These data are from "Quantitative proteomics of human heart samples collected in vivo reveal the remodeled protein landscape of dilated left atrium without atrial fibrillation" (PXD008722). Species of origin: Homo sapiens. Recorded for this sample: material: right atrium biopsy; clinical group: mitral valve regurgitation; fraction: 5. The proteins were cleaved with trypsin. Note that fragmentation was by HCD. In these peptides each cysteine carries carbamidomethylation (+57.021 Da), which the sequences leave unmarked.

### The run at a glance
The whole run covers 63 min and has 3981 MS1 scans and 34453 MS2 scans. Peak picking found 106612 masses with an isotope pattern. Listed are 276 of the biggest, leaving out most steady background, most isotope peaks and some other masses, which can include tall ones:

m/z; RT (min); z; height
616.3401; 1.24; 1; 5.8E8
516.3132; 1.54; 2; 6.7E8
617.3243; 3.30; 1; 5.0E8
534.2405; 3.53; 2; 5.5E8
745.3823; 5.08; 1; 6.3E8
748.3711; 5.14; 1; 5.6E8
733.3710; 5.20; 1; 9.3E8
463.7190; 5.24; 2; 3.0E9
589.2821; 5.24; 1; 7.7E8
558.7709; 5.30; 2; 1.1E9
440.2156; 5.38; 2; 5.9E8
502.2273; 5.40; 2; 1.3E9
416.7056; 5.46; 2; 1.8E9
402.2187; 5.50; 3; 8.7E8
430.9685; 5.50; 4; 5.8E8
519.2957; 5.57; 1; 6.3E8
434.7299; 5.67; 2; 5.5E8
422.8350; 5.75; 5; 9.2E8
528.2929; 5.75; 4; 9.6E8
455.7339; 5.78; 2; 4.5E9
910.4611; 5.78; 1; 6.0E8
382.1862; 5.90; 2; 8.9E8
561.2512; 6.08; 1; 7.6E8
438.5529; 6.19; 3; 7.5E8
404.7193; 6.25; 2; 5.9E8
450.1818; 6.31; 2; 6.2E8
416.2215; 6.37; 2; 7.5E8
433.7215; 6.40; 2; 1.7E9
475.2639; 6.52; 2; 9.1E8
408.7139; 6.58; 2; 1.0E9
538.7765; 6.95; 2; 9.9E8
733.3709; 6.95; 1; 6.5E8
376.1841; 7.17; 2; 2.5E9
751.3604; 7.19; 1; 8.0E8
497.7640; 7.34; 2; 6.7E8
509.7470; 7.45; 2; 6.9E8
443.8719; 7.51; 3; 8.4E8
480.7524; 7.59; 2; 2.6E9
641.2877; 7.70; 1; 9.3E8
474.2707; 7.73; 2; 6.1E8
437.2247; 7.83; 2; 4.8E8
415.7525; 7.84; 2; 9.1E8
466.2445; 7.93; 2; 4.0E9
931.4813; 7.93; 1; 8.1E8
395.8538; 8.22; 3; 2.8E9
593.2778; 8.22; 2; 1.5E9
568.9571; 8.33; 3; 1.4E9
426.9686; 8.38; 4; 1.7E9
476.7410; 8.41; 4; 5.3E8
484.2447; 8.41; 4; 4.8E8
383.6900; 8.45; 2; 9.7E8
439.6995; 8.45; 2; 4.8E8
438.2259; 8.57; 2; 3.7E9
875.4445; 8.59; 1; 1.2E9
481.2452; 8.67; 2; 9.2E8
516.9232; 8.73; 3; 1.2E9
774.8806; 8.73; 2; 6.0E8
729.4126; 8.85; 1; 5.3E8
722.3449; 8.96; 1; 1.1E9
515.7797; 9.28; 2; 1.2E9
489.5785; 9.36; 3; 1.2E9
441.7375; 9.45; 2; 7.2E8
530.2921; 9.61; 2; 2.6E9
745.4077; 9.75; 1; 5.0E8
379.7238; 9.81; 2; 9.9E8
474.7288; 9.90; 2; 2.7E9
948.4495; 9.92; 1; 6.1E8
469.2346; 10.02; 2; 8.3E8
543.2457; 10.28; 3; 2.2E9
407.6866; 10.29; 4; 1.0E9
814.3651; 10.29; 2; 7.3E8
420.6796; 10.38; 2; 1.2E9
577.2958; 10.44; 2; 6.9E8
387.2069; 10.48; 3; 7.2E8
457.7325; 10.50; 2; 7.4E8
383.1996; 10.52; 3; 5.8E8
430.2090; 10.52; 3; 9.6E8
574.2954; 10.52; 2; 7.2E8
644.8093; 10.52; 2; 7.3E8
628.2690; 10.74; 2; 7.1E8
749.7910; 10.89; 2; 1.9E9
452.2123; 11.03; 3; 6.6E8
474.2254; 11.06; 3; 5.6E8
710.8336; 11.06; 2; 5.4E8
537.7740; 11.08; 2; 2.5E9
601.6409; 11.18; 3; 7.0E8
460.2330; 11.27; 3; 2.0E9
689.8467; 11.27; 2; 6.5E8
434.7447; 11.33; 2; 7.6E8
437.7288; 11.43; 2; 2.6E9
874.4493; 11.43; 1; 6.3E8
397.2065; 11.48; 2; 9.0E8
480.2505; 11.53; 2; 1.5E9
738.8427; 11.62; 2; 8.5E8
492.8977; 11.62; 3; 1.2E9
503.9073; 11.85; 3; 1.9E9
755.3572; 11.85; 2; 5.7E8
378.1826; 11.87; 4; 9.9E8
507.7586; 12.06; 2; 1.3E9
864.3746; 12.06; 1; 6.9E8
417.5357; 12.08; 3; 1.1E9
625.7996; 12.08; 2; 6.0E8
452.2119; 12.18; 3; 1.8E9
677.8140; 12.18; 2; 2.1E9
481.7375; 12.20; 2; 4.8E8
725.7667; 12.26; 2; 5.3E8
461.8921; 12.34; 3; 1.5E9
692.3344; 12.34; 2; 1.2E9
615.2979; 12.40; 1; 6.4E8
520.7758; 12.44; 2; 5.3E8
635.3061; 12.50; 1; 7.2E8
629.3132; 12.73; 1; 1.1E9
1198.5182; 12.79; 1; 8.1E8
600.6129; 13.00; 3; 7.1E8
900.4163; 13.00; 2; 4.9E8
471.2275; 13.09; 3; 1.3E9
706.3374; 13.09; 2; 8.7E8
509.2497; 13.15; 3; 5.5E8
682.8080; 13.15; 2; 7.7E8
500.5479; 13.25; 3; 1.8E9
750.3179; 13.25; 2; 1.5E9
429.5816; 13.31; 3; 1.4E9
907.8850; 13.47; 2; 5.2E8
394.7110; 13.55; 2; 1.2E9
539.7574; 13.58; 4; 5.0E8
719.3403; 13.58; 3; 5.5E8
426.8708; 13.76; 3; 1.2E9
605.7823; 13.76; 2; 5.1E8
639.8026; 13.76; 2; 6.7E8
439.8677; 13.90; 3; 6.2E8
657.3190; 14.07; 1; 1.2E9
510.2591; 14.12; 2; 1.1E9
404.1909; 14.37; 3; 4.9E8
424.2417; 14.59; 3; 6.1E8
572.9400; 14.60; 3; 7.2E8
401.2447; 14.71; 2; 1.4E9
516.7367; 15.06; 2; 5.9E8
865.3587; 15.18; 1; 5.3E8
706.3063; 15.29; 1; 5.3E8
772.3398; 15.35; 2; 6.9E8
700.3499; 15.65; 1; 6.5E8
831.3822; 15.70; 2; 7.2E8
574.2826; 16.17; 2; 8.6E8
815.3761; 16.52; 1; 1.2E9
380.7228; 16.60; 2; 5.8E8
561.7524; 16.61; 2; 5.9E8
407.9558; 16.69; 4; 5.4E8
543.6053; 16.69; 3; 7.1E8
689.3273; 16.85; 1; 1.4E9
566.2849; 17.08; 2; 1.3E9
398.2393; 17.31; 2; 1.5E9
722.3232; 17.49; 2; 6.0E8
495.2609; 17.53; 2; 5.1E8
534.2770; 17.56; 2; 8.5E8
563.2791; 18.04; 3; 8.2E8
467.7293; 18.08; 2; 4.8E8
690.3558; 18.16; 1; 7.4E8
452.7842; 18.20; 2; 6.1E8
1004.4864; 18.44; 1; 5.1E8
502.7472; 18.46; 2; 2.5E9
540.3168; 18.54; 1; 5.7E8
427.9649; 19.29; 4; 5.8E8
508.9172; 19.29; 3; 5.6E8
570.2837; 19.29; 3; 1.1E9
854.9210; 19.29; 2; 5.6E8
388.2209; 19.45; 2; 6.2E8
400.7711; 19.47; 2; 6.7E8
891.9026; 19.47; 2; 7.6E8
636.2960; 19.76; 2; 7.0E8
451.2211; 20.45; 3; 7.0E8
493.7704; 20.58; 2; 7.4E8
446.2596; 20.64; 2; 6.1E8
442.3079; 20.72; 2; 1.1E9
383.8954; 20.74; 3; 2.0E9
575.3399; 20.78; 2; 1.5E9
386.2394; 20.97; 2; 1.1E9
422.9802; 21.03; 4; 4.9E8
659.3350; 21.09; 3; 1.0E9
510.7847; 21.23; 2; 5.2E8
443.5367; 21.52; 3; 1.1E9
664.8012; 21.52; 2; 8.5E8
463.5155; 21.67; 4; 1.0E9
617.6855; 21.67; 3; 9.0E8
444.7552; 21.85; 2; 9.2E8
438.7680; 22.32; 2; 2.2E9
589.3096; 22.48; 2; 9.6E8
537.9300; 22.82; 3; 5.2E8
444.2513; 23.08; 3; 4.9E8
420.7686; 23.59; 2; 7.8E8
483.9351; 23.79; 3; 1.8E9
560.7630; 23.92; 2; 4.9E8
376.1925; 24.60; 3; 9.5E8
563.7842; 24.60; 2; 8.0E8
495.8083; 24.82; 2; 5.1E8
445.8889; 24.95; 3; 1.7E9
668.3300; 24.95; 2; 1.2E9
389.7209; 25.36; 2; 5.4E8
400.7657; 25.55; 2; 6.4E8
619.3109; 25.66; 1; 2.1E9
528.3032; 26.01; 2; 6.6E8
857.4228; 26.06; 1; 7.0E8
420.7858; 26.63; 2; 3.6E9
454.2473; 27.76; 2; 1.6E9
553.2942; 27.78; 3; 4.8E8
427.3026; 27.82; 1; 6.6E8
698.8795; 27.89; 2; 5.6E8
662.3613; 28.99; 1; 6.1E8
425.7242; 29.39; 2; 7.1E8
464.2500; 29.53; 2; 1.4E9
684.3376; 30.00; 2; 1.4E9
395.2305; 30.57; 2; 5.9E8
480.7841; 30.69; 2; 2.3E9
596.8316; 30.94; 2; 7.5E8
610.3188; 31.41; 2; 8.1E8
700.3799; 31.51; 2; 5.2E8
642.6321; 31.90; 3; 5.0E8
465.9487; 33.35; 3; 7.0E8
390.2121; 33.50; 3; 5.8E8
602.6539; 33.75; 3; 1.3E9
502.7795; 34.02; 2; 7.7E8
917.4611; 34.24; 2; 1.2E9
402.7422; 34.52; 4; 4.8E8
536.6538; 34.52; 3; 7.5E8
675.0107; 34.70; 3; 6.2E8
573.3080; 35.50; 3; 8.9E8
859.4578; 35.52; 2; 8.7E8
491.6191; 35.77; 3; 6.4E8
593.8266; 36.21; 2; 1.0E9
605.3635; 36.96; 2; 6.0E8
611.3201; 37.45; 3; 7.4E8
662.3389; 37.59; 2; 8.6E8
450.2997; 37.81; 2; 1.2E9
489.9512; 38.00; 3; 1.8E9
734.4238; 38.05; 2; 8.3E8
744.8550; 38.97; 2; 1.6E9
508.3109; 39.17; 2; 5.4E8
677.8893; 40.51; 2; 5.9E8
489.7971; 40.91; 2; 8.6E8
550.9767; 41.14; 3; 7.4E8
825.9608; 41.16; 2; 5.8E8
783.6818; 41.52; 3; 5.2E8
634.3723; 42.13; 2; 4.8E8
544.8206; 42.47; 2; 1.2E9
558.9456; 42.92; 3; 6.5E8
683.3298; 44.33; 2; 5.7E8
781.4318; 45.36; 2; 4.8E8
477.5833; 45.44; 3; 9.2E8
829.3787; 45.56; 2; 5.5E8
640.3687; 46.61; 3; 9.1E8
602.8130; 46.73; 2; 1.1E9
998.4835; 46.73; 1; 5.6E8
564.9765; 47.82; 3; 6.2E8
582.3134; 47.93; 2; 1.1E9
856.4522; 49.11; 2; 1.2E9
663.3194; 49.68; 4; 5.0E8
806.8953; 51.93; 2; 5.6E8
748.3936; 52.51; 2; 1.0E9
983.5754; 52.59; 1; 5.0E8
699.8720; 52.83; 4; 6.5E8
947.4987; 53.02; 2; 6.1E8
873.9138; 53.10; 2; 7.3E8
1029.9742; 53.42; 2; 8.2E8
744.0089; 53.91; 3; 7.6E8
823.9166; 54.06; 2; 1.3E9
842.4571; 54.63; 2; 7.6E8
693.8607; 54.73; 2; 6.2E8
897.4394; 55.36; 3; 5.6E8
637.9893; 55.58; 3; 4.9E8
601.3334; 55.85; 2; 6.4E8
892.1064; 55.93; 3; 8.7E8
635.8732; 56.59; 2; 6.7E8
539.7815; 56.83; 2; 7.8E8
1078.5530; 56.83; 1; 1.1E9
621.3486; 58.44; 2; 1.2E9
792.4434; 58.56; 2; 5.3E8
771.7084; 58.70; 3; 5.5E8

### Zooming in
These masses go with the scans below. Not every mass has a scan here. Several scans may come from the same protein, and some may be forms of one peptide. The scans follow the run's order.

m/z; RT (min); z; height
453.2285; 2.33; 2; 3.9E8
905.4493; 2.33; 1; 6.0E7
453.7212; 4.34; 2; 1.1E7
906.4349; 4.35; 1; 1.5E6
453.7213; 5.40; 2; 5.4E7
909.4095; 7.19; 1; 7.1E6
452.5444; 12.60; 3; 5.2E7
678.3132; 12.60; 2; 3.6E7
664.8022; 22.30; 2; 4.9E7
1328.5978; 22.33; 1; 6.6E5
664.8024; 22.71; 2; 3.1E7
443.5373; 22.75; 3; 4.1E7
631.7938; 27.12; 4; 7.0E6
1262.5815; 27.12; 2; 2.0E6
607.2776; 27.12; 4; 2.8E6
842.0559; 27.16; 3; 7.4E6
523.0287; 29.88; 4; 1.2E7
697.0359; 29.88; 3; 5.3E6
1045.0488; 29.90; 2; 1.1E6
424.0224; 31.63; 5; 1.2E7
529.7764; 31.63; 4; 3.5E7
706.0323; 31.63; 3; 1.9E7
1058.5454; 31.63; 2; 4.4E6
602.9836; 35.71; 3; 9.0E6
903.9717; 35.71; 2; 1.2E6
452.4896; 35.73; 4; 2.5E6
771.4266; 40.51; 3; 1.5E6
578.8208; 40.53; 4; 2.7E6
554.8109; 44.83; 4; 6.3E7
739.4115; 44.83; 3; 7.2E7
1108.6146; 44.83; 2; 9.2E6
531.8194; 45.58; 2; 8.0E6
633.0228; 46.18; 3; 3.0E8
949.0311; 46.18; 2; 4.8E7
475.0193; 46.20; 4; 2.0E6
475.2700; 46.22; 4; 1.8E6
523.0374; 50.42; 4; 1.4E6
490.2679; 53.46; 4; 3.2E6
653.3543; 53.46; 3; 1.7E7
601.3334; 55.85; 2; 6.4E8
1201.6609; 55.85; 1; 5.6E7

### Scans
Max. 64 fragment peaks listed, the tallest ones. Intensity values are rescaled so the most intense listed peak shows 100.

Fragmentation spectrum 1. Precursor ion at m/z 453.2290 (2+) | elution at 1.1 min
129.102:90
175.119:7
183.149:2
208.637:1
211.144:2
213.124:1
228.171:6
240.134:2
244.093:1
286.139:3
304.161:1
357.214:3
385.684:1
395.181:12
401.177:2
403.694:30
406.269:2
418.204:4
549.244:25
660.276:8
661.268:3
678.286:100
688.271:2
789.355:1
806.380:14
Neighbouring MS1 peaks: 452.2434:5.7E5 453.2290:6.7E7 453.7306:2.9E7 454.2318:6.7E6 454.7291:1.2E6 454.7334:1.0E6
Peptide matches: {"VKEMNER": "99%"}
Source protein: Myosin-6 (MYH6, P13533) (or a close relative)
Peak labels:
y1 175.119
b2-NH3 211.144
b2 228.171
NE internal 244.093
y2 304.161
b3 357.214
y6-NH3++ 395.181
y3-NH3 401.177
y6++ 403.694
y3 418.204
y4 549.244
y5-H2O 660.276
y5 678.286
y6-NH3 789.355
y6 806.380

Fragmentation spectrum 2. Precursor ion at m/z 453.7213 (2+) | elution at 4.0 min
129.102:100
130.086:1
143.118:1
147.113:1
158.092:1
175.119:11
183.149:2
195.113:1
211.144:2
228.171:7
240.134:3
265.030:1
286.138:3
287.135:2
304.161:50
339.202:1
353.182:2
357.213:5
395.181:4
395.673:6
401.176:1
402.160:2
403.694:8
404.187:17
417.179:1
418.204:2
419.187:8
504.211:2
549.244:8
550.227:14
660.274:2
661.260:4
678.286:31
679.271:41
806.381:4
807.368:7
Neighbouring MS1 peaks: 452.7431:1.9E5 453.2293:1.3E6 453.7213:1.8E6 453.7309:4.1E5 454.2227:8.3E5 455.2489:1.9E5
Compared with scan 1, this peptide measures about 0.98 Da heavier. The peaks in common include scan 1's b2, b3, y1 and y2. Shifted by that mass, divided by the ion's charge: scan 1's y3 to 419.187, y4 to 550.227, y5 to 679.271, y6 to 807.368, y6++ to 404.187.
Peptide matches: {"VKEMN(+0.98)ER": "99%"}
Source protein: Myosin-6 (MYH6, P13533) (or a close relative)
Peak labels:
y1-NH3 158.092
y1 175.119
b2-NH3 211.144
b2 228.171
y2-NH3 287.135
y2 304.161
b3-H2O 339.202
b3 357.213
y6-H2O++ 395.181
y6-NH3++ 395.673
y3-H2O 401.176
y3-NH3 402.160
y6++ 404.187
y3 419.187
KEMN(+0.98) internal 504.211
y4 550.227
y5-H2O 661.260
y5 679.271
y6 807.368

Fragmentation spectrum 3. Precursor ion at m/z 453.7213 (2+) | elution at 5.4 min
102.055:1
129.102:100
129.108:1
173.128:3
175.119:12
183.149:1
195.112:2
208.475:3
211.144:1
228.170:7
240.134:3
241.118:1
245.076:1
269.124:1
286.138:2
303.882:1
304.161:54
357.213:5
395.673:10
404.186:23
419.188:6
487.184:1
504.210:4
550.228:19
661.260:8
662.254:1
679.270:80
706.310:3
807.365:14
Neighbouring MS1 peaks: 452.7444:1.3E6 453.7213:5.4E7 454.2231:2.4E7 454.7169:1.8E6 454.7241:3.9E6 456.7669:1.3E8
Same precursor as scan 2. The peaks in common include that scan's b3, y1, y2, y3, y4, y5, y6 and y6++.
Peptide matches: {"VKEMN(+0.98)ER": "99%"}
Source protein: Myosin-6 (MYH6, P13533) (or a close relative)
Peak labels:
imm. E 102.055
y1 175.119
b2-NH3 211.144
b2 228.170
N(+0.98)E internal 245.076
y2 304.161
b3 357.213
y6-NH3++ 395.673
y6++ 404.186
y3 419.188
KEMN(+0.98) internal 504.210
y4 550.228
y5-H2O 661.260
y5 679.270
y6 807.365

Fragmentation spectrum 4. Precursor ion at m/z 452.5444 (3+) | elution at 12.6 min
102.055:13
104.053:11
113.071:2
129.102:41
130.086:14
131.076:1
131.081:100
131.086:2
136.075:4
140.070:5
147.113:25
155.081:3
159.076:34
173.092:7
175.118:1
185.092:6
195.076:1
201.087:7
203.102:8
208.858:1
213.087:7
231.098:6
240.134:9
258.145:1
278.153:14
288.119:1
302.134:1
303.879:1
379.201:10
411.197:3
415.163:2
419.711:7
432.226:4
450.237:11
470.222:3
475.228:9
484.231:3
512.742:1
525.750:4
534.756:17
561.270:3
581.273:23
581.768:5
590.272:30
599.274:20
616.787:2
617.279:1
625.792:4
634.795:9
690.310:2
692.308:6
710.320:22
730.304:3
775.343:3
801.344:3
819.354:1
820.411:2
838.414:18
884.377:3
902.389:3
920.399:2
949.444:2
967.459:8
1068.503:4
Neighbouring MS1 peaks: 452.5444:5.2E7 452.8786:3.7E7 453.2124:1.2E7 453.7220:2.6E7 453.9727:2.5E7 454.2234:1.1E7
Peptide matches: {"SAETEKEMATMK": "99%"}
Source protein: Myosin-6 (MYH6, P13533) (or a close relative)
Peak labels:
imm. E 102.055
imm. M 104.053
y1-H2O 129.102
y1-NH3 130.086
a2 131.081
y1 147.113
AT-H2O internal 155.081
b2 159.076
AT internal 173.092
AE internal 201.087
ET-CO internal 203.102
ET-H2O internal 213.087
ET internal 231.098
EK-H2O internal 240.134
EK internal 258.145
y2 278.153
b3 288.119
AET internal 302.134
y3 379.201
y7-NH3++ 411.197
y7++ 419.711
y4-H2O 432.226
y4 450.237
y8-H2O++ 475.228
y8++ 484.231
y9-H2O++ 525.750
y9++ 534.756
y5 581.273
y10-H2O++ 590.272
y10++ 599.274
y11-H2O++ 625.792
y11++ 634.795
y6-H2O 692.308
y6 710.320
b7 775.343
y7-H2O 820.411
y7 838.414
y8-H2O 949.444
y8 967.459
y9 1068.503

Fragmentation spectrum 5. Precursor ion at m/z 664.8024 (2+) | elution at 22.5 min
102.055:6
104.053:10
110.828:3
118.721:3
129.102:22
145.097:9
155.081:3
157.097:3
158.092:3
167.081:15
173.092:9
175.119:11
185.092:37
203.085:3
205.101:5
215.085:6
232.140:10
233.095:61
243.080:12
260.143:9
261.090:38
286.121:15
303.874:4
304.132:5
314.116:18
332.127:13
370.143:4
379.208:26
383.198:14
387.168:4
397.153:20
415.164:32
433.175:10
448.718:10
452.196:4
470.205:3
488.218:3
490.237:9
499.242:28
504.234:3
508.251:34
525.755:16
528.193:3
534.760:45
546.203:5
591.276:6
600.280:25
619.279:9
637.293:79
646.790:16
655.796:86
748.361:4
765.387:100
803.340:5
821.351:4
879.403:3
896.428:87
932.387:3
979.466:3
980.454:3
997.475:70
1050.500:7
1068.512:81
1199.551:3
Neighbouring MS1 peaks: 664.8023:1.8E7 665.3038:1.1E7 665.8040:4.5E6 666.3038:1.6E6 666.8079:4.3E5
Peptide matches: {"EMATMKEEFGR": "99%"}
Source protein: Myosin-6 (MYH6, P13533)
Peak labels:
a1 102.055
imm. M 104.053
AT-CO internal 145.097
AT-H2O internal 155.081
y1-NH3 158.092
AT internal 173.092
y1 175.119
MA internal 203.085
y2 232.140
a2 233.095
b2-H2O 243.080
MK internal 260.143
b2 261.090
a3 304.132
b3-H2O 314.116
b3 332.127
y3 379.208
y6++ 383.198
b4-H2O 415.164
b4 433.175
y7++ 448.718
y4-H2O 490.237
y8++ 499.242
y4 508.251
y9-H2O++ 525.755
y9++ 534.760
b5-H2O 546.203
y10-H2O++ 591.276
y10++ 600.280
y5-H2O 619.279
y5 637.293
prec-H2O++ 655.796
y6-NH3 748.361
y6 765.387
b7-H2O 803.340
b7 821.351
y7-NH3 879.403
y7 896.428
b8-H2O 932.387
y8-H2O 979.466
y8-NH3 980.454
y8 997.475
y9-H2O 1050.500
y9 1068.512
y10 1199.551

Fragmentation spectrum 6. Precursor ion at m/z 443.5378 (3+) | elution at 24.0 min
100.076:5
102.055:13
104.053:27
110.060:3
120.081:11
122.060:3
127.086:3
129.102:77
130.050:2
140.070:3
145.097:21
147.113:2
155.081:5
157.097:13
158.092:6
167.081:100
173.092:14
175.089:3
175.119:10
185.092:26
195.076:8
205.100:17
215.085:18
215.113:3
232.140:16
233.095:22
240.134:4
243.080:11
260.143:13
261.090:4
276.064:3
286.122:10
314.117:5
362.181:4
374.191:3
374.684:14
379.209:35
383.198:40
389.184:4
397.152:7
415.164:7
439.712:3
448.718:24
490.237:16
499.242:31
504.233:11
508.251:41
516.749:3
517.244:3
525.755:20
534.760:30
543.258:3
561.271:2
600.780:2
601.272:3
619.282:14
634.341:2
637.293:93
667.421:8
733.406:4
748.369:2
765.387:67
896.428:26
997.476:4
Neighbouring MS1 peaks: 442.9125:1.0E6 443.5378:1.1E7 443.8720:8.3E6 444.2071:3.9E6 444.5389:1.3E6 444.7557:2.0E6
Same neutral mass as scan 5, in a different charge state, but 2 min later. Shared peaks include that scan's y5, y6, y6++, y7, y7++, y8, y8++ and y9++.
Peptide matches: {"EMATMKEEFGR": "99%"}
Source protein: Myosin-6 (MYH6, P13533)
Peak labels:
a1 102.055
imm. M 104.053
imm. F 120.081
AT-CO internal 145.097
AT-H2O internal 155.081
y1-NH3 158.092
AT internal 173.092
y1 175.119
y2-NH3 215.113
y2 232.140
a2 233.095
b2-H2O 243.080
MK internal 260.143
b2 261.090
b3-H2O 314.117
y3-NH3 362.181
y6-H2O++ 374.191
y6-NH3++ 374.684
y3 379.209
y6++ 383.198
MKE internal 389.184
b4-H2O 415.164
y7-H2O++ 439.712
y7++ 448.718
y4-H2O 490.237
y8++ 499.242
y4 508.251
y9-H2O++ 525.755
y9++ 534.760
y5-H2O 619.282
y5 637.293
y6-NH3 748.369
y6 765.387
y7 896.428
y8 997.476

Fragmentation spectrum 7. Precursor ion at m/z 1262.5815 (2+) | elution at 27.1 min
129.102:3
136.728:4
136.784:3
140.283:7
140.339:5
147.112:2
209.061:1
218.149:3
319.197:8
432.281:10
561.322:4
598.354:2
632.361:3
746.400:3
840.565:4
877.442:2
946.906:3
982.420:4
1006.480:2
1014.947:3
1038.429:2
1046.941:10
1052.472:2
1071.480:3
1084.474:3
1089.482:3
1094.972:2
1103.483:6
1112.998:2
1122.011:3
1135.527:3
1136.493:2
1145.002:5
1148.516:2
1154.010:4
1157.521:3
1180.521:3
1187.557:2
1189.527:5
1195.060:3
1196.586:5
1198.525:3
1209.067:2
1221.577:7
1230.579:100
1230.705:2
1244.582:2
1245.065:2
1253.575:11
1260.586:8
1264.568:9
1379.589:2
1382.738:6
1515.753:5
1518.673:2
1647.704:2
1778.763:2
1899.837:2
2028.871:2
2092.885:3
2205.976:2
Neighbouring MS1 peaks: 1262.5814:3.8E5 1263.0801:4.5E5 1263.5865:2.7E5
Peptide matches: {"VKEM(+15.99)NERLEDEEEMNAELTAK": "99%"}
Source protein: Myosin-6 (MYH6, P13533) (or a close relative)
Peak labels:
y1-H2O 129.102
y1 147.112
y2 218.149
y3 319.197
y4 432.281
y5 561.322
y6 632.361
y7 746.400
y8 877.442
b15++ 946.906
b16++ 982.420
y9 1006.480
b17-NH3++ 1038.429
b17++ 1046.941
y18-CH4SO++ 1052.472
y18++ 1084.474
b18-NH3++ 1094.972
b18++ 1103.483
y10 1135.527
b19-H2O++ 1145.002
b19++ 1154.010
b20-H2O++ 1180.521
b20++ 1189.527
b10-CH4SO 1196.586
prec-CH4SO++ 1230.579
prec-H2O++ 1253.575
b10 1260.586
y11 1264.568
y12 1379.589
b12 1518.673
b13 1647.704
b14 1778.763
b16-CH4SO 1899.837
b17-CH4SO 2028.871
b17 2092.885
b18 2205.976

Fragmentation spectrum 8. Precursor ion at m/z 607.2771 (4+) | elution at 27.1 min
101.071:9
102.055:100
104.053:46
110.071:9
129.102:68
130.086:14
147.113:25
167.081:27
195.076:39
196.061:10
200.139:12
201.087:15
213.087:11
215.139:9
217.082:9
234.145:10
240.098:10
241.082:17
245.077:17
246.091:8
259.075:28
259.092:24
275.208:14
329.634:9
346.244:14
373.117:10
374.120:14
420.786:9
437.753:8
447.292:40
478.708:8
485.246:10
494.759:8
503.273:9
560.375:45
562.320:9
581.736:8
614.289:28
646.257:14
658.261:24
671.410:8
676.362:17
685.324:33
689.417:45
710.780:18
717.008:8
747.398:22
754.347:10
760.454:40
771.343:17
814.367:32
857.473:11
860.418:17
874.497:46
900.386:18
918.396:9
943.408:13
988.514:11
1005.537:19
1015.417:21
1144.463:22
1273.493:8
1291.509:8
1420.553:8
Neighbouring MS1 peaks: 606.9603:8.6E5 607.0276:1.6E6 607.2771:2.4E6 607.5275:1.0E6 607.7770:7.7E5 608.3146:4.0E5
Peptide matches: {"EM(+15.99)NERLEDEEEMNAELTAKK via the M+1 peak": "99%"}
Source protein: Myosin-6 (MYH6, P13533) (or a close relative)
Peak labels:
a1 102.055
imm. M 104.053
y1-H2O 129.102
y1-NH3 130.086
y1 147.113
AK internal 200.139
AE internal 201.087
b2-CH4SO 213.087
LT internal 215.139
ED-CO internal 217.082
EE-H2O internal 241.082
ED internal 245.077
MN internal 246.091
b2-H2O 259.075
EE internal 259.092
y2 275.208
b5-H2O++ 329.634
y3 346.244
b3-H2O 373.117
EDE internal 374.120
y8++ 437.753
y4 447.292
y9-NH3++ 494.759
y9++ 503.273
y5 560.375
b9++ 581.736
b10++ 646.257
b5-H2O 658.261
y6-H2O 671.410
y6 689.417
b11++ 710.780
y18+++ 717.008
y13++ 754.347
y7 760.454
b6-H2O 771.343
y8-NH3 857.473
y8 874.497
b7-H2O 900.386
b7 918.396
y9-NH3 988.514
y9 1005.537
b8-H2O 1015.417
b9-H2O 1144.463
b10-H2O 1273.493
b10 1291.509
b11 1420.553

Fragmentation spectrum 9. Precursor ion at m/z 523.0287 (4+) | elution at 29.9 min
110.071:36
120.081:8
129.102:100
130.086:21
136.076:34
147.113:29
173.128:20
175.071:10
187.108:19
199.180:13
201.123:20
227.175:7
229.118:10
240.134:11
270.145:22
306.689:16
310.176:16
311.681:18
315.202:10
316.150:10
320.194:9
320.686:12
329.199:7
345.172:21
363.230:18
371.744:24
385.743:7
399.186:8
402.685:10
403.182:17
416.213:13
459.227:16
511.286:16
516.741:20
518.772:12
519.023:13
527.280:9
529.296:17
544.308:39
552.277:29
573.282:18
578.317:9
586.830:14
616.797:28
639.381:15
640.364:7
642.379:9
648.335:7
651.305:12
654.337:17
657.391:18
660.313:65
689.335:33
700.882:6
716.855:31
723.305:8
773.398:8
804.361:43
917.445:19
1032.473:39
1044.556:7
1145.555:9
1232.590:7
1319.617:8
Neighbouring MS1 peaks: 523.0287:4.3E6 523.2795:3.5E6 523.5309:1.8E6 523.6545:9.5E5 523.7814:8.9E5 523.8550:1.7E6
Peptide matches: {"KGTEKLLSSLDIDHNQYK": "99%"}
Source protein: Myosin-6 (MYH6, P13533)
Peak labels:
imm. H 110.071
y1-H2O 129.102
y1-NH3 130.086
imm. Y 136.076
y1 147.113
LS-CO internal 173.128
SS internal 175.071
LL-CO internal 199.180
LS internal 201.123
LL internal 227.175
LD internal 229.118
b3-NH3 270.145
y2 310.176
SLD internal 316.150
b6-H2O++ 320.194
b6-NH3++ 320.686
b6++ 329.199
y5++ 345.172
b7++ 385.743
b4-NH3 399.186
y6++ 402.685
SSLD internal 403.182
b4 416.213
y7++ 459.227
y8++ 516.741
prec-NH3++++ 518.772
prec-NH3++++ isotope 519.023
b5-NH3 527.280
b5 544.308
y4 552.277
y9++ 573.282
b11-NH3++ 578.317
b11++ 586.830
y10++ 616.797
b6-H2O 639.381
b6-NH3 640.364
b17+++ 648.335
y11-H2O++ 651.305
y17+++ 654.337
b6 657.391
y11++ 660.313
y5 689.335
b13++ 700.882
y12++ 716.855
y13++ 773.398
y6 804.361
y7 917.445
y8 1032.473
y9 1145.555
y10 1232.590
y11 1319.617

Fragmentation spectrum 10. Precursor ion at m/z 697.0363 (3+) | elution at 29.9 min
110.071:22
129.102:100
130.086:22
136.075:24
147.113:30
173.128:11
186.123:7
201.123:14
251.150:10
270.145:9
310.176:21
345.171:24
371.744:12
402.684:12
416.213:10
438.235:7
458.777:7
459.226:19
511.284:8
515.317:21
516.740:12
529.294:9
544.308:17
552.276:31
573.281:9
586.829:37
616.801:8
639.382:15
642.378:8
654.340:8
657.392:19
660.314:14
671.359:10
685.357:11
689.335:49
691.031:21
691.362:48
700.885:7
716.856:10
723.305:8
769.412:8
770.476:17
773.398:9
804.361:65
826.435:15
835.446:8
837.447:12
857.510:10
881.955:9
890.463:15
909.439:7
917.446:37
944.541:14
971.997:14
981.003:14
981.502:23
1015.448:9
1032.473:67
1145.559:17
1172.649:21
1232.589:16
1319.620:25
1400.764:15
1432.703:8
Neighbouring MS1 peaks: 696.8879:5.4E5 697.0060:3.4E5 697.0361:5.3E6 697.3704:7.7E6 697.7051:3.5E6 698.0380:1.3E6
The same neutral mass as scan 9, at another charge and at about the same time. Shared peaks include that scan's y9++, y10, y10++, y11, y11++, y12++, y13++ and y17+++.
Peptide matches: {"KGTEKLLSSLDIDHNQYK": "99%"}
Source protein: Myosin-6 (MYH6, P13533)
Peak labels:
imm. H 110.071
y1-H2O 129.102
y1-NH3 130.086
imm. Y 136.075
y1 147.113
LS-CO internal 173.128
b2 186.123
LS internal 201.123
b3-NH3 270.145
y2 310.176
y5++ 345.171
y6++ 402.684
b4 416.213
y3 438.235
y7++ 459.226
y8++ 516.740
b5 544.308
y4 552.276
y9++ 573.281
b11++ 586.829
y10++ 616.801
b6-H2O 639.382
y17+++ 654.340
b6 657.392
y11++ 660.314
y5 689.335
prec-H2O+++ 691.031
prec-NH3+++ 691.362
b13++ 700.885
y12++ 716.856
b14++ 769.412
b7 770.476
y13++ 773.398
y6 804.361
b15++ 826.435
y14++ 837.447
b8 857.510
b16-NH3++ 881.955
b16++ 890.463
y7 917.446
b9 944.541
b17++ 971.997
y17++ 981.003
y17++ isotope 981.502
y8-NH3 1015.448
y8 1032.473
y9 1145.559
b11 1172.649
y10 1232.589
y11 1319.620
b13 1400.764
y12 1432.703

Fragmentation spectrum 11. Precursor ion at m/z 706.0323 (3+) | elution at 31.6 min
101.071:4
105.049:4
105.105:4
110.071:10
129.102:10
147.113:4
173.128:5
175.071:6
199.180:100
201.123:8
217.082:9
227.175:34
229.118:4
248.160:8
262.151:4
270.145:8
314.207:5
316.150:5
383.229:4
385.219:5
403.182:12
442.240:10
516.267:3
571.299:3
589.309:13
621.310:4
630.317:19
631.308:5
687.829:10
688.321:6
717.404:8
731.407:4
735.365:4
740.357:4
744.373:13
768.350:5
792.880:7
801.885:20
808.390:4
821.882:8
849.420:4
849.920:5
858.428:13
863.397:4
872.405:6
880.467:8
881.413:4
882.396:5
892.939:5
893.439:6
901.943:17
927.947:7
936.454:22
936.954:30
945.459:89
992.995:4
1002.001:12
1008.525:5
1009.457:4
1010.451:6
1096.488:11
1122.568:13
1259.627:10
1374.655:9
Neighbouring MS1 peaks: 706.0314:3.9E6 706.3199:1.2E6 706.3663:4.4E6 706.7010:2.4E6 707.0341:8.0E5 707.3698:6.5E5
Peptide matches: {"LLSSLDIDHNQYKFGHTK": "99%"}
Source protein: Myosin-6 (MYH6, P13533) (or a close relative)
Peak labels:
imm. Q 101.071
imm. H 110.071
y1-H2O 129.102
y1 147.113
LS-CO internal 173.128
SS internal 175.071
a2 199.180
LS internal 201.123
b2 227.175
LD internal 229.118
y2 248.160
b3 314.207
SLD internal 316.150
b4-H2O 383.229
y3 385.219
SSLD internal 403.182
y4 442.240
y5-H2O 571.299
y5 589.309
y10-H2O++ 621.310
y10++ 630.317
y11++ 687.829
y6 717.404
y12-H2O++ 735.365
y12++ 744.373
y13-H2O++ 792.880
y13++ 801.885
y14-H2O++ 849.420
y14-NH3++ 849.920
y14++ 858.428
y7 880.467
y15-H2O++ 892.939
y15-NH3++ 893.439
y15++ 901.943
y16-H2O++ 936.454
y16-NH3++ 936.954
y16++ 945.459
y17-H2O++ 992.995
y17++ 1002.001
y8 1008.525
y9 1122.568
y10 1259.627
y11 1374.655

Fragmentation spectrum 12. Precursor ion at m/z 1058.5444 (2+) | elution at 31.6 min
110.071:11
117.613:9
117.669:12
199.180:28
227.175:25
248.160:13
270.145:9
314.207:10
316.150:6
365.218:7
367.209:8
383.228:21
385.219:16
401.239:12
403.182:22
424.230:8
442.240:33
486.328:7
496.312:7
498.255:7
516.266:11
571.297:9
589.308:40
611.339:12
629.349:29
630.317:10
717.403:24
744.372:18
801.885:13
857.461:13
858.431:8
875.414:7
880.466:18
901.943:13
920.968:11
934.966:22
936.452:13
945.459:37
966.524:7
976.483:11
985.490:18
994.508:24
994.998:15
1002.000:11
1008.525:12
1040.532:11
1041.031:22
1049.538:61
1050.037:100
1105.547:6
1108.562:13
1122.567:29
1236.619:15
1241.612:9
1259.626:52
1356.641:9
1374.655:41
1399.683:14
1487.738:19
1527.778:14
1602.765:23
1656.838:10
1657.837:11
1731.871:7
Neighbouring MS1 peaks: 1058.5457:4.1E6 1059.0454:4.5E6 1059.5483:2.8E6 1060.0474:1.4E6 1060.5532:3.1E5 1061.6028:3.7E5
The same neutral mass as scan 11, at another charge and at about the same time. Shared peaks include scan 11's y10++, y11, y12++, y13++, y14++, y15++, y16++ and y17++.
Peptide matches: {"LLSSLDIDHNQYKFGHTK": "99%"}
Source protein: Myosin-6 (MYH6, P13533) (or a close relative)
Peak labels:
imm. H 110.071
a2 199.180
b2 227.175
y2 248.160
b3 314.207
SLD internal 316.150
y3-H2O 367.209
b4-H2O 383.228
y3 385.219
b4 401.239
SSLD internal 403.182
y4-H2O 424.230
y4 442.240
b5-H2O 496.312
y5-H2O 571.297
y5 589.308
b6-H2O 611.339
b6 629.349
y10++ 630.317
y6 717.403
y12++ 744.372
y13++ 801.885
b8 857.461
y14++ 858.431
y7 880.466
y15++ 901.943
b16++ 934.966
y16-H2O++ 936.452
y16++ 945.459
b17-H2O++ 976.483
b17++ 985.490
y17++ 1002.000
y8 1008.525
prec-H2O++ 1049.538
prec-NH3++ 1050.037
y9-NH3 1105.547
b10 1108.562
y9 1122.567
b11 1236.619
y10-H2O 1241.612
y10 1259.626
y11-H2O 1356.641
y11 1374.655
b12 1399.683
y12 1487.738
b13 1527.778
y13 1602.765
b14-H2O 1656.838
b14-H2O isotope 1657.837
b15 1731.871

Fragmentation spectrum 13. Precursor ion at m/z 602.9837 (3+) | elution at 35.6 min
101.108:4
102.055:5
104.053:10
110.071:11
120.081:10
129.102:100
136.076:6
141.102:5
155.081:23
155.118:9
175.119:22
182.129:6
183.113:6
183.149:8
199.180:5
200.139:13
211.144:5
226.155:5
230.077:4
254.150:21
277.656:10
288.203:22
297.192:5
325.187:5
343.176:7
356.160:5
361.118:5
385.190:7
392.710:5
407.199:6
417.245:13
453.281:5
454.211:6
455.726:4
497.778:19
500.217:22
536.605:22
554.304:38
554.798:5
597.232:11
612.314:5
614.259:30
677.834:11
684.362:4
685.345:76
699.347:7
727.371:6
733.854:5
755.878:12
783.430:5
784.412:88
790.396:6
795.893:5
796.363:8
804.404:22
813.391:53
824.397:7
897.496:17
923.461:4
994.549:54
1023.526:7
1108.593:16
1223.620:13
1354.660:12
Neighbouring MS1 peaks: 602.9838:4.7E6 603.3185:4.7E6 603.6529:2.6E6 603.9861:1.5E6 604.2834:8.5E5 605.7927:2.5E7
Peptide matches: {"KAPGVMDNPLVMHQ(+0.98)LR": "99%"}
Source protein: Myosin-6 (MYH6, P13533)
Peak labels:
a1 101.108
imm. M 104.053
imm. H 110.071
PG internal 155.081
y1 175.119
b2-H2O 182.129
b2-NH3 183.113
PL-CO internal 183.149
b2 200.139
PL internal 211.144
DN internal 230.077
PGV internal 254.150
y4++ 277.656
y2 288.203
b3 297.192
NPL internal 325.187
y5++ 343.176
MDN internal 361.118
PGVM internal 385.190
y6++ 392.710
b8++ 407.199
y3 417.245
b5 453.281
b9++ 455.726
y8++ 497.778
PGVMD internal 500.217
y14+++ 536.605
y4 554.304
y9++ 554.798
y10++ 612.314
PGVMDN internal 614.259
y11++ 677.834
y5 685.345
b7 699.347
y12++ 727.371
y13++ 755.878
y6 784.412
y14-NH3++ 795.893
b8-NH3 796.363
y14++ 804.404
b8 813.391
y7 897.496
y8 994.549
b10 1023.526
y9 1108.593
y10 1223.620
y11 1354.660

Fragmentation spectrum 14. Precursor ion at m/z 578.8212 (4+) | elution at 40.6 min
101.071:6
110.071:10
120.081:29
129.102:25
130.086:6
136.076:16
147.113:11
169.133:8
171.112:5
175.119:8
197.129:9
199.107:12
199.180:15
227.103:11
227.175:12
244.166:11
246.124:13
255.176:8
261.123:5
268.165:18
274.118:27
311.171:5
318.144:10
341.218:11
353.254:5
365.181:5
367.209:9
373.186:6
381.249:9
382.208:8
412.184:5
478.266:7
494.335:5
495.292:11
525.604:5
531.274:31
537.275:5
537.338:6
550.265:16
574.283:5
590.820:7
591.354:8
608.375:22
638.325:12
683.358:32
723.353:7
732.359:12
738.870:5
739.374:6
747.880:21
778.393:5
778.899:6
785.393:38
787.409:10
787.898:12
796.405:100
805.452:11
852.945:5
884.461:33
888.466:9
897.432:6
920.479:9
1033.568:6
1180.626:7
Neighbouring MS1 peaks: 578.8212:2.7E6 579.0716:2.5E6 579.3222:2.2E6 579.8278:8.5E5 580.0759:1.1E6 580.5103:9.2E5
Peptide matches: {"ILNPVAIPEGQFIDSRKGTEK": "99%"}
Source protein: Myosin-6 (MYH6, P13533)
Peak labels:
imm. Q 101.071
imm. F 120.081
y1-H2O 129.102
y1-NH3 130.086
y1 147.113
PV-CO internal 169.133
VA internal 171.112
PV internal 197.129
PE-CO internal 199.107
a2 199.180
PE internal 227.103
b2 227.175
PVA internal 268.165
NPV internal 311.171
b3 341.218
PVAI internal 381.249
NPVA internal 382.208
PEGQ internal 412.184
y14+++ 531.274
b5 537.338
y10++ 590.820
b6-NH3 591.354
b6 608.375
y12++ 683.358
y13-H2O++ 738.870
y13-H2O++ isotope 739.374
y13++ 747.880
y14-H2O++ 787.409
y14-NH3++ 787.898
y14++ 796.405
y7 805.452
y15++ 852.945
y16++ 888.466
y8 920.479
y9 1033.568
y10 1180.626

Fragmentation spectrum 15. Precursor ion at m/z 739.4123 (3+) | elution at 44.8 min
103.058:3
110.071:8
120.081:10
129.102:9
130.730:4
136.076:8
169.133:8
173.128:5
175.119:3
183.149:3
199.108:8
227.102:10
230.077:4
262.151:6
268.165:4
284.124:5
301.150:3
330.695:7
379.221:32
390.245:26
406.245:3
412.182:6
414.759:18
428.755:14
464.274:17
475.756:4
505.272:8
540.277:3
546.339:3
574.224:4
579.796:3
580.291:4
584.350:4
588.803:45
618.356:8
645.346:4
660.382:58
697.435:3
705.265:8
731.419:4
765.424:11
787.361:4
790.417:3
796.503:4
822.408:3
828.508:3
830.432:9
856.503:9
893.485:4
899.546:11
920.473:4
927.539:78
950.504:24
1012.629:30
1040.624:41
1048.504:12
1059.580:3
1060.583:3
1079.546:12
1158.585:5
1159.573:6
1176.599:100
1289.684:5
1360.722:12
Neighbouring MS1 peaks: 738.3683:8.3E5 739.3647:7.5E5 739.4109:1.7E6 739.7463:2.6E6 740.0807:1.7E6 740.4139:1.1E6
Peptide matches: {"YRILNPVAIPEGQFIDSRK": "99%"}
Source protein: Myosin-6 (MYH6, P13533)
Peak labels:
imm. F 120.081
y1-H2O 129.102
imm. Y 136.076
PE-CO internal 199.108
PE internal 227.102
PVA internal 268.165
PEG internal 284.124
b5++ 330.695
b6++ 379.221
y3 390.245
PEGQ internal 412.182
b7++ 428.755
b8++ 464.274
y8++ 475.756
y4 505.272
y9++ 540.277
b4 546.339
y10-H2O++ 579.796
y10-NH3++ 580.291
y10++ 588.803
y5 618.356
y11++ 645.346
b5 660.382
y6 765.424
a7 828.508
b7 856.503
y7 893.485
a8 899.546
b8 927.539
y8 950.504
a9 1012.629
b9 1040.624
y9 1079.546
y10-H2O 1158.585
y10-NH3 1159.573
y10 1176.599
y11 1289.684
y12 1360.722

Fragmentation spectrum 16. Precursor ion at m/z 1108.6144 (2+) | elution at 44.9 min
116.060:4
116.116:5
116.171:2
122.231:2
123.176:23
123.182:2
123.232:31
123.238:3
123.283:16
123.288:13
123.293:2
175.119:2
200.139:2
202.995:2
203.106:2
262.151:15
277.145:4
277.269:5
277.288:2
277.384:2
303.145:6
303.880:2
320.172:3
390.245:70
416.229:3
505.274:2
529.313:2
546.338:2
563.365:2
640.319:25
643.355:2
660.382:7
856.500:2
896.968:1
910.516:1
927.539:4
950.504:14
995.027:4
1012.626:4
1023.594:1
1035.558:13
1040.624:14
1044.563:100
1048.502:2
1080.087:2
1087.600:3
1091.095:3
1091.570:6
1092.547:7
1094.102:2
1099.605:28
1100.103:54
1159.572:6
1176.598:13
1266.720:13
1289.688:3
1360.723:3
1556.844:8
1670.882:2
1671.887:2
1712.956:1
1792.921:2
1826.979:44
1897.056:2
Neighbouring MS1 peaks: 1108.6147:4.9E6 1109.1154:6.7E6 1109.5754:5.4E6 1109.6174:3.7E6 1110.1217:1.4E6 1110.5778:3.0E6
The same neutral mass as scan 15, in a different charge state and at about the same time. Shared peaks include scan 15's b8, b9, y3, y4, y8, y10, y11 and y12.
Peptide matches: {"YRILNPVAIPEGQFIDSRK": "99%"}
Source protein: Myosin-6 (MYH6, P13533)
Peak labels:
b2-NH3 303.145
b2 320.172
y3 390.245
b3-NH3 416.229
y4 505.274
b4-NH3 529.313
b4 546.338
b5-NH3 643.355
b5 660.382
b7 856.500
b8-NH3 910.516
b8 927.539
y8 950.504
a9 1012.626
b9-NH3 1023.594
b18++ 1035.558
b9 1040.624
prec-H2O++ 1099.605
prec-NH3++ 1100.103
y10-NH3 1159.572
y10 1176.598
b11 1266.720
y11 1289.688
y12 1360.723
y14 1556.844
y15 1670.882
y15 isotope 1671.887
b16 1826.979
y17 1897.056

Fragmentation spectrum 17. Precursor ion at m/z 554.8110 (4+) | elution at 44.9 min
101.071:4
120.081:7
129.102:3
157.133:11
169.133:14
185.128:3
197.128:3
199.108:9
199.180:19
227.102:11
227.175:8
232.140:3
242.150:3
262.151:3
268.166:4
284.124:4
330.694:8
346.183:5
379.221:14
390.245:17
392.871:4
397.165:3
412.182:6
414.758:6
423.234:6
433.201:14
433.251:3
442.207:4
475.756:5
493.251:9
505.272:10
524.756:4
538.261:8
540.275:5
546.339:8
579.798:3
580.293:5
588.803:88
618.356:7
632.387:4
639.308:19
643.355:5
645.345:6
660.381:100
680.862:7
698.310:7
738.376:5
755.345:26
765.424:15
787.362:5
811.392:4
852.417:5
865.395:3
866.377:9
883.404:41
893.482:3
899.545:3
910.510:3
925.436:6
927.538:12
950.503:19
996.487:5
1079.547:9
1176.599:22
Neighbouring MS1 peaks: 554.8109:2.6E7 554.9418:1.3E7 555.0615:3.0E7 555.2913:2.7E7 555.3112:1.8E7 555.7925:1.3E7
The same neutral mass as scan 15, at another charge and at about the same time. Shared peaks include that scan's y7, y8, y8++, y9, y9++, y10, y10++ and y11++.
Peptide matches: {"YRILNPVAIPEGQFIDSRK": "99%"}
Source protein: Myosin-6 (MYH6, P13533)
Peak labels:
imm. Q 101.071
imm. F 120.081
y1-H2O 129.102
AI-CO internal 157.133
PV-CO internal 169.133
AI internal 185.128
PV internal 197.128
PE-CO internal 199.108
PE internal 227.102
PVA internal 268.166
PEG internal 284.124
b5++ 330.694
b6++ 379.221
y3 390.245
y10+++ 392.871
PEGQ internal 412.182
b3 433.251
y8++ 475.756
y4 505.272
y9++ 540.275
b4 546.339
y10-H2O++ 579.798
y10-NH3++ 580.293
y10++ 588.803
y5 618.356
a5 632.387
b5-NH3 643.355
y11++ 645.345
b5 660.381
y12++ 680.862
y6 765.424
y7 893.482
a8 899.545
b8-NH3 910.510
b8 927.538
y8 950.503
y9 1079.547
y10 1176.599
Further peaks fit a co-eluting peptide: LLQDFFNGR/2 at m/z 555.29, with b2 227.175, y2 232.140, y3 346.183, y4 493.251, y6 755.345, y7 883.404, y8 996.487

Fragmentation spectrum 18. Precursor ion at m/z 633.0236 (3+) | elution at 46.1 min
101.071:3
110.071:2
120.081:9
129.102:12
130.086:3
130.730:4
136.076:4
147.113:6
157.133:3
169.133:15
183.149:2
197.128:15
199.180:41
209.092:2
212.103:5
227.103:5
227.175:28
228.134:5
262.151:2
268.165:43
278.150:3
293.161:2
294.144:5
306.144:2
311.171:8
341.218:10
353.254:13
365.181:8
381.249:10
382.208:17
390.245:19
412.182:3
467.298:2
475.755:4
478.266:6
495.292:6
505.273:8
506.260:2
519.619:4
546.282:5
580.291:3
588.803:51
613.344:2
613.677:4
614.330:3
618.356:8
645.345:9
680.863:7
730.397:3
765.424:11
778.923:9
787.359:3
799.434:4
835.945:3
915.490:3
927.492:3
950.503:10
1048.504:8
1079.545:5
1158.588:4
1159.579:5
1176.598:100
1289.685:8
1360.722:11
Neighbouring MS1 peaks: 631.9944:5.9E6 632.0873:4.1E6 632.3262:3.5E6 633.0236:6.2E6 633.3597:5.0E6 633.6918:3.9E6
Relative to scan 16, this peptide measures about 319.17 Da lighter. Recurring here: that scan's y3, y4, y8, y10, y11 and y12. Shifted by that mass: scan 16's b4 to 227.175 (b2 here), b5 to 341.218 (b3 here).
Peptide matches: {"ILNPVAIPEGQFIDSRK": "99%"}
Source protein: Myosin-6 (MYH6, P13533)
Peak labels:
imm. Q 101.071
imm. F 120.081
y1-H2O 129.102
y1-NH3 130.086
y1 147.113
PV-CO internal 169.133
PV internal 197.128
a2 199.180
PE-H2O internal 209.092
NP internal 212.103
PE internal 227.103
b2 227.175
LN internal 228.134
PVA internal 268.165
NPV internal 311.171
b3 341.218
PVAI internal 381.249
NPVA internal 382.208
y3 390.245
PEGQ internal 412.182
y8++ 475.755
y4 505.273
y14+++ 519.619
y10-NH3++ 580.291
y10++ 588.803
y5 618.356
y11++ 645.345
y12++ 680.863
y13++ 730.397
y6 765.424
y14++ 778.923
y15++ 835.945
y8 950.503
y9 1079.545
y10-H2O 1158.588
y10-NH3 1159.579
y10 1176.598
y11 1289.685
y12 1360.722

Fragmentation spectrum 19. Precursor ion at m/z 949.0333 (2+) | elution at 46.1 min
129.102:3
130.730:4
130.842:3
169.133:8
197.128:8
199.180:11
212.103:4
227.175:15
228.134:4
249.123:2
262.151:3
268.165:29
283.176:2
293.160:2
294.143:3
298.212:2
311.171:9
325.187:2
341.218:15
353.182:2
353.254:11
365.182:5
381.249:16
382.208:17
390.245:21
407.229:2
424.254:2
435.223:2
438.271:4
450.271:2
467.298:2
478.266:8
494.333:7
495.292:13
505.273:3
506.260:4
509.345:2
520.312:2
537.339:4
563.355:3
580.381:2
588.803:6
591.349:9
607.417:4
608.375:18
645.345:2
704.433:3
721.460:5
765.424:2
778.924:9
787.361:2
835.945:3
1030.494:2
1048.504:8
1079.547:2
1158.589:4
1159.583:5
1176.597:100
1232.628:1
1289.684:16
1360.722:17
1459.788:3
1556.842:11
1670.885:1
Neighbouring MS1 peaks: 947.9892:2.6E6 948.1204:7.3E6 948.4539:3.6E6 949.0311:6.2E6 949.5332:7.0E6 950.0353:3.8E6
Same neutral mass as scan 18, at another charge and at about the same time. Recurring here: that scan's y9, y10, y10++, y11, y11++, y12, y14++ and y15++.
Peptide matches: {"ILNPVAIPEGQFIDSRK": "99%"}
Source protein: Myosin-6 (MYH6, P13533)
Peak labels:
y1-H2O 129.102
PV-CO internal 169.133
PV internal 197.128
a2 199.180
NP internal 212.103
b2 227.175
LN internal 228.134
PVA internal 268.165
NPV internal 311.171
LNP internal 325.187
b3 341.218
PVAI internal 381.249
NPVA internal 382.208
y3 390.245
LNPV internal 424.254
b4 438.271
y4 505.273
a5 509.345
b5-NH3 520.312
b5 537.339
a6 580.381
y10++ 588.803
b6-NH3 591.349
b6 608.375
y11++ 645.345
b7-NH3 704.433
b7 721.460
y6 765.424
y14++ 778.924
y15++ 835.945
y9 1079.547
y10-H2O 1158.589
y10-NH3 1159.583
y10 1176.597
y11 1289.684
y12 1360.722
y13 1459.788
y14 1556.842
y15 1670.885

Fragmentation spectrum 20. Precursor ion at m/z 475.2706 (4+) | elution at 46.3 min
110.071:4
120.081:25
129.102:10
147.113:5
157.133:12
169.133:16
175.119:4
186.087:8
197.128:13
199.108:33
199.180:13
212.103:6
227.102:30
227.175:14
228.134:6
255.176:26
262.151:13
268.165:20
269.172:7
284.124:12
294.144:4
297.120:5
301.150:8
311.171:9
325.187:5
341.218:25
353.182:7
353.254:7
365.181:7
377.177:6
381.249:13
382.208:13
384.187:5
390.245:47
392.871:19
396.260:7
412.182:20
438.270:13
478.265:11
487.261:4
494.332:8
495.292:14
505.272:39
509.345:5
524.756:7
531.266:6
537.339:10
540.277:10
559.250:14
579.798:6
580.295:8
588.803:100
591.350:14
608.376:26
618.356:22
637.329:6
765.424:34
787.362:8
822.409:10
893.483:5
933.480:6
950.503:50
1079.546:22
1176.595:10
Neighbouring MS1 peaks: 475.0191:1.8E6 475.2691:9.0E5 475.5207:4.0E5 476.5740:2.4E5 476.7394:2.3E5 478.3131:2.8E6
Peptide matches: {"ILNPVAIPEGQFIDSRK via the M+1 peak": "99%"}
Source protein: Myosin-6 (MYH6, P13533)
Peak labels:
imm. F 120.081
y1-H2O 129.102
y1 147.113
PV-CO internal 169.133
GQ internal 186.087
PV internal 197.128
PE-CO internal 199.108
a2 199.180
NP internal 212.103
PE internal 227.102
b2 227.175
LN internal 228.134
PVA internal 268.165
PEG internal 284.124
NPV internal 311.171
LNP internal 325.187
b3 341.218
PVAI internal 381.249
NPVA internal 382.208
y3 390.245
y10+++ 392.871
PEGQ internal 412.182
b4 438.270
y4-H2O 487.261
y4 505.272
a5 509.345
b5 537.339
y9++ 540.277
PEGQF internal 559.250
y10-H2O++ 579.798
y10-NH3++ 580.295
y10++ 588.803
b6-NH3 591.350
b6 608.376
y5 618.356
y6 765.424
y7 893.483
y8-NH3 933.480
y8 950.503
y9 1079.546
y10 1176.595

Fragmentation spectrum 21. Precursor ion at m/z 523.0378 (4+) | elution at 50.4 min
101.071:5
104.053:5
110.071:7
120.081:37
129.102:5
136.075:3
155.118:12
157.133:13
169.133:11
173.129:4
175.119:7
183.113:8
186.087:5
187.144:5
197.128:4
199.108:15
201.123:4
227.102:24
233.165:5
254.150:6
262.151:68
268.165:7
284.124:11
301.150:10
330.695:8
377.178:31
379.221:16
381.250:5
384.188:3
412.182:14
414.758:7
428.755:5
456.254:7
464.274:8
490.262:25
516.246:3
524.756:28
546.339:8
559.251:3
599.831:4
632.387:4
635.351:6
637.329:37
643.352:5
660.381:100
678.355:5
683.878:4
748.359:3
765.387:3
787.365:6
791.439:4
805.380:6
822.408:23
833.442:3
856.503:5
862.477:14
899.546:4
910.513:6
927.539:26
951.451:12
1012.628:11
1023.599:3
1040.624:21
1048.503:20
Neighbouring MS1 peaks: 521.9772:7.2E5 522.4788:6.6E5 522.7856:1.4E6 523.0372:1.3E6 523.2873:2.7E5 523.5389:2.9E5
Peptide matches: {"YRILNPVAIPEGQFIDSR via the M+1 peak": "99%"}
Source protein: Myosin-6 (MYH6, P13533)
Peak labels:
imm. Q 101.071
imm. F 120.081
imm. Y 136.075
PV-CO internal 169.133
y1 175.119
GQ internal 186.087
PV internal 197.128
PE-CO internal 199.108
PE internal 227.102
y2 262.151
PVA internal 268.165
PEG internal 284.124
b5++ 330.695
y3 377.178
b6++ 379.221
PVAI internal 381.250
PEGQ internal 412.182
b7++ 428.755
b8++ 464.274
y4 490.262
y9-NH3++ 516.246
y9++ 524.756
b4 546.339
PEGQF internal 559.251
a5 632.387
y5 637.329
b5-NH3 643.352
b5 660.381
y6-NH3 748.359
y6 765.387
y7-NH3 805.380
y7 822.408
b7 856.503
a8 899.546
b8-NH3 910.513
b8 927.539
y8 951.451
a9 1012.628
b9-NH3 1023.599
b9 1040.624
y9 1048.503

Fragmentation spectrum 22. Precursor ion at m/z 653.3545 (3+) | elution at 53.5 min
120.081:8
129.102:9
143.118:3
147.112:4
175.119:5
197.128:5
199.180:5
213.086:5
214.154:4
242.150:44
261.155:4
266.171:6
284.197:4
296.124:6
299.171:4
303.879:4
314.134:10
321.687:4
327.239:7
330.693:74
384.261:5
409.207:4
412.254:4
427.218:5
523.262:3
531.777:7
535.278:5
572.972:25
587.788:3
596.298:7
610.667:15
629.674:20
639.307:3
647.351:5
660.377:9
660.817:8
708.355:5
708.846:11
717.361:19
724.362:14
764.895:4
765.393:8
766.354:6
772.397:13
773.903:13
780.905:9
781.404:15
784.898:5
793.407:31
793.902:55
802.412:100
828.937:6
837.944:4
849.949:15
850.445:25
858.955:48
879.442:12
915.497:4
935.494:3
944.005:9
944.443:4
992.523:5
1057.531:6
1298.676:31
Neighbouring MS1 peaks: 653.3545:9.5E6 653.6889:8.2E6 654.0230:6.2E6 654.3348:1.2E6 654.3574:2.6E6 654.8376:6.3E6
Peptide matches: {"AGLLGLLEEMRDERLSR": "99%"}
Source protein: Myosin-6 (MYH6, P13533) (or a close relative)
Peak labels:
y1 175.119
a3 214.154
b3 242.150
y4++ 266.171
GLL internal 284.197
y5-H2O++ 321.687
y5++ 330.693
a5 384.261
b5 412.254
y8-NH3++ 523.262
y8++ 531.777
y14+++ 572.972
y9-NH3++ 587.788
y9++ 596.298
y15+++ 610.667
y16+++ 629.674
prec-H2O+++ 647.351
y5 660.377
y10++ 660.817
y11-H2O++ 708.355
y11-NH3++ 708.846
y11++ 717.361
y12-H2O++ 764.895
y12-NH3++ 765.393
y12++ 773.903
y13-H2O++ 793.407
y13-NH3++ 793.902
y13++ 802.412
y14-H2O++ 849.949
y14-NH3++ 850.445
y14++ 858.955
y15++ 915.497
y16-NH3++ 935.494
y16++ 944.005
b12 1298.676

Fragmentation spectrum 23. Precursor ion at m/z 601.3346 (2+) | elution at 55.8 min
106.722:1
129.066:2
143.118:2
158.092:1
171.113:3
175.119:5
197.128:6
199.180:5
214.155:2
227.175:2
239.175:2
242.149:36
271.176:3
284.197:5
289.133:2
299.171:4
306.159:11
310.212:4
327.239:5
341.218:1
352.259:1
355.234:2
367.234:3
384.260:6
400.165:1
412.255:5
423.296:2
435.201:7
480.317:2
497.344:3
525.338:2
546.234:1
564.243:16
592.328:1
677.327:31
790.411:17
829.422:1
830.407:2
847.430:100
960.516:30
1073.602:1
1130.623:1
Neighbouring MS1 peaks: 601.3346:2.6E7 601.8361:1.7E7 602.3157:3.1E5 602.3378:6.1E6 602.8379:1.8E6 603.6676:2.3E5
Against scan 22, this peptide measures about 756.39 Da lighter. Recurring here: that scan's b3, b5 and y1.
Peptide matches: {"AGLLGLLEEMR": "99%"}
Source protein: Myosin-6 (MYH6, P13533) (or a close relative)
Peak labels:
b2 129.066
GL-CO internal 143.118
y1-NH3 158.092
GL internal 171.113
y1 175.119
LL-CO internal 199.180
a3 214.155
LL internal 227.175
b3 242.149
GLL internal 284.197
y2-NH3 289.133
y2 306.159
a4 327.239
GLLG internal 341.218
b4 355.234
a5 384.260
b5 412.255
y3 435.201
a6 497.344
b6 525.338
y4-H2O 546.234
y4 564.243
prec-H2O++ 592.328
y5 677.327
y6 790.411
y7-H2O 829.422
y7-NH3 830.407
y7 847.430
y8 960.516
y9 1073.602
y10 1130.623

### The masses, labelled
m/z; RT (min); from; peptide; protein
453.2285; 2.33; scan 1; VKEMNER; MYH6 (or a close relative)
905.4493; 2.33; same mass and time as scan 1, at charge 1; VKEMNER; MYH6 (or a close relative)
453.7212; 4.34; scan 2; VKEMN(+0.98)ER; MYH6 (or a close relative)
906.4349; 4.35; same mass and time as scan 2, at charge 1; VKEMN(+0.98)ER; MYH6 (or a close relative)
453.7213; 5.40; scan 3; VKEMN(+0.98)ER; MYH6 (or a close relative)
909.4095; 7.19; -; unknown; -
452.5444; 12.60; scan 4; SAETEKEMATMK; MYH6 (or a close relative)
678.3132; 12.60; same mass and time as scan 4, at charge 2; SAETEKEMATMK; MYH6 (or a close relative)
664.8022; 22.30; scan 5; EMATMKEEFGR; MYH6
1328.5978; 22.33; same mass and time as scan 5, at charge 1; EMATMKEEFGR; MYH6
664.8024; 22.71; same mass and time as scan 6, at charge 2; EMATMKEEFGR; MYH6
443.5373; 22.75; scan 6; EMATMKEEFGR; MYH6
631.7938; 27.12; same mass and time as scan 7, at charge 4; VKEM(+15.99)NERLEDEEEMNAELTAK; MYH6 (or a close relative)
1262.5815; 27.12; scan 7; VKEM(+15.99)NERLEDEEEMNAELTAK; MYH6 (or a close relative)
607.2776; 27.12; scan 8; EM(+15.99)NERLEDEEEMNAELTAKK via the M+1 peak; MYH6 (or a close relative)
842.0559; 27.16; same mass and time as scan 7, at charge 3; VKEM(+15.99)NERLEDEEEMNAELTAK; MYH6 (or a close relative)
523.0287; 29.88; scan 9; KGTEKLLSSLDIDHNQYK; MYH6
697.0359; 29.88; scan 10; KGTEKLLSSLDIDHNQYK; MYH6
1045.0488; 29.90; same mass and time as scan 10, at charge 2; KGTEKLLSSLDIDHNQYK; MYH6
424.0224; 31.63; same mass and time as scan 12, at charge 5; LLSSLDIDHNQYKFGHTK; MYH6 (or a close relative)
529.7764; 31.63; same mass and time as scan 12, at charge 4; LLSSLDIDHNQYKFGHTK; MYH6 (or a close relative)
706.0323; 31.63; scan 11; LLSSLDIDHNQYKFGHTK; MYH6 (or a close relative)
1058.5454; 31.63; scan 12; LLSSLDIDHNQYKFGHTK; MYH6 (or a close relative)
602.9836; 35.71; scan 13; KAPGVMDNPLVMHQ(+0.98)LR; MYH6
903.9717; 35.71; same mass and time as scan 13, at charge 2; KAPGVMDNPLVMHQ(+0.98)LR; MYH6
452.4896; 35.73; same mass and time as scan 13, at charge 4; KAPGVMDNPLVMHQ(+0.98)LR; MYH6
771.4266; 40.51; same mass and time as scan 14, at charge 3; ILNPVAIPEGQFIDSRKGTEK; MYH6
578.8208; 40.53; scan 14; ILNPVAIPEGQFIDSRKGTEK; MYH6
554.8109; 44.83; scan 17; YRILNPVAIPEGQFIDSRK; MYH6
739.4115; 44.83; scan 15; YRILNPVAIPEGQFIDSRK; MYH6
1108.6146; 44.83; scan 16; YRILNPVAIPEGQFIDSRK; MYH6
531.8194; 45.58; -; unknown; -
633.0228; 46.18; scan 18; ILNPVAIPEGQFIDSRK; MYH6
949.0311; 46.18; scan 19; ILNPVAIPEGQFIDSRK; MYH6
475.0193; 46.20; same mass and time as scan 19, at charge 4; ILNPVAIPEGQFIDSRK; MYH6
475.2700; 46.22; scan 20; ILNPVAIPEGQFIDSRK via the M+1 peak; MYH6
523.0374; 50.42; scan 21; YRILNPVAIPEGQFIDSR via the M+1 peak; MYH6
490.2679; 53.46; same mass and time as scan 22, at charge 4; AGLLGLLEEMRDERLSR; MYH6 (or a close relative)
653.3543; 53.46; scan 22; AGLLGLLEEMRDERLSR; MYH6 (or a close relative)
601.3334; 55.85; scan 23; AGLLGLLEEMR; MYH6 (or a close relative)
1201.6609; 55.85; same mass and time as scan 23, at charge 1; AGLLGLLEEMR; MYH6 (or a close relative)

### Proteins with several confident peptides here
- Scans 1, 2, 3, 4, 5, 6, 7, 8, 9, 10, 11, 12, 13, 14, 15, 16, 17, 18, 19, 20, 21, 22 and 23: 14 peptides of Myosin-6 (MYH6, P13533). These scans cover residues 681-696, 724-764, 769-785, 844-860 and 921-942 of its 1939 residues. 7 of the peptides could also come from a close relative.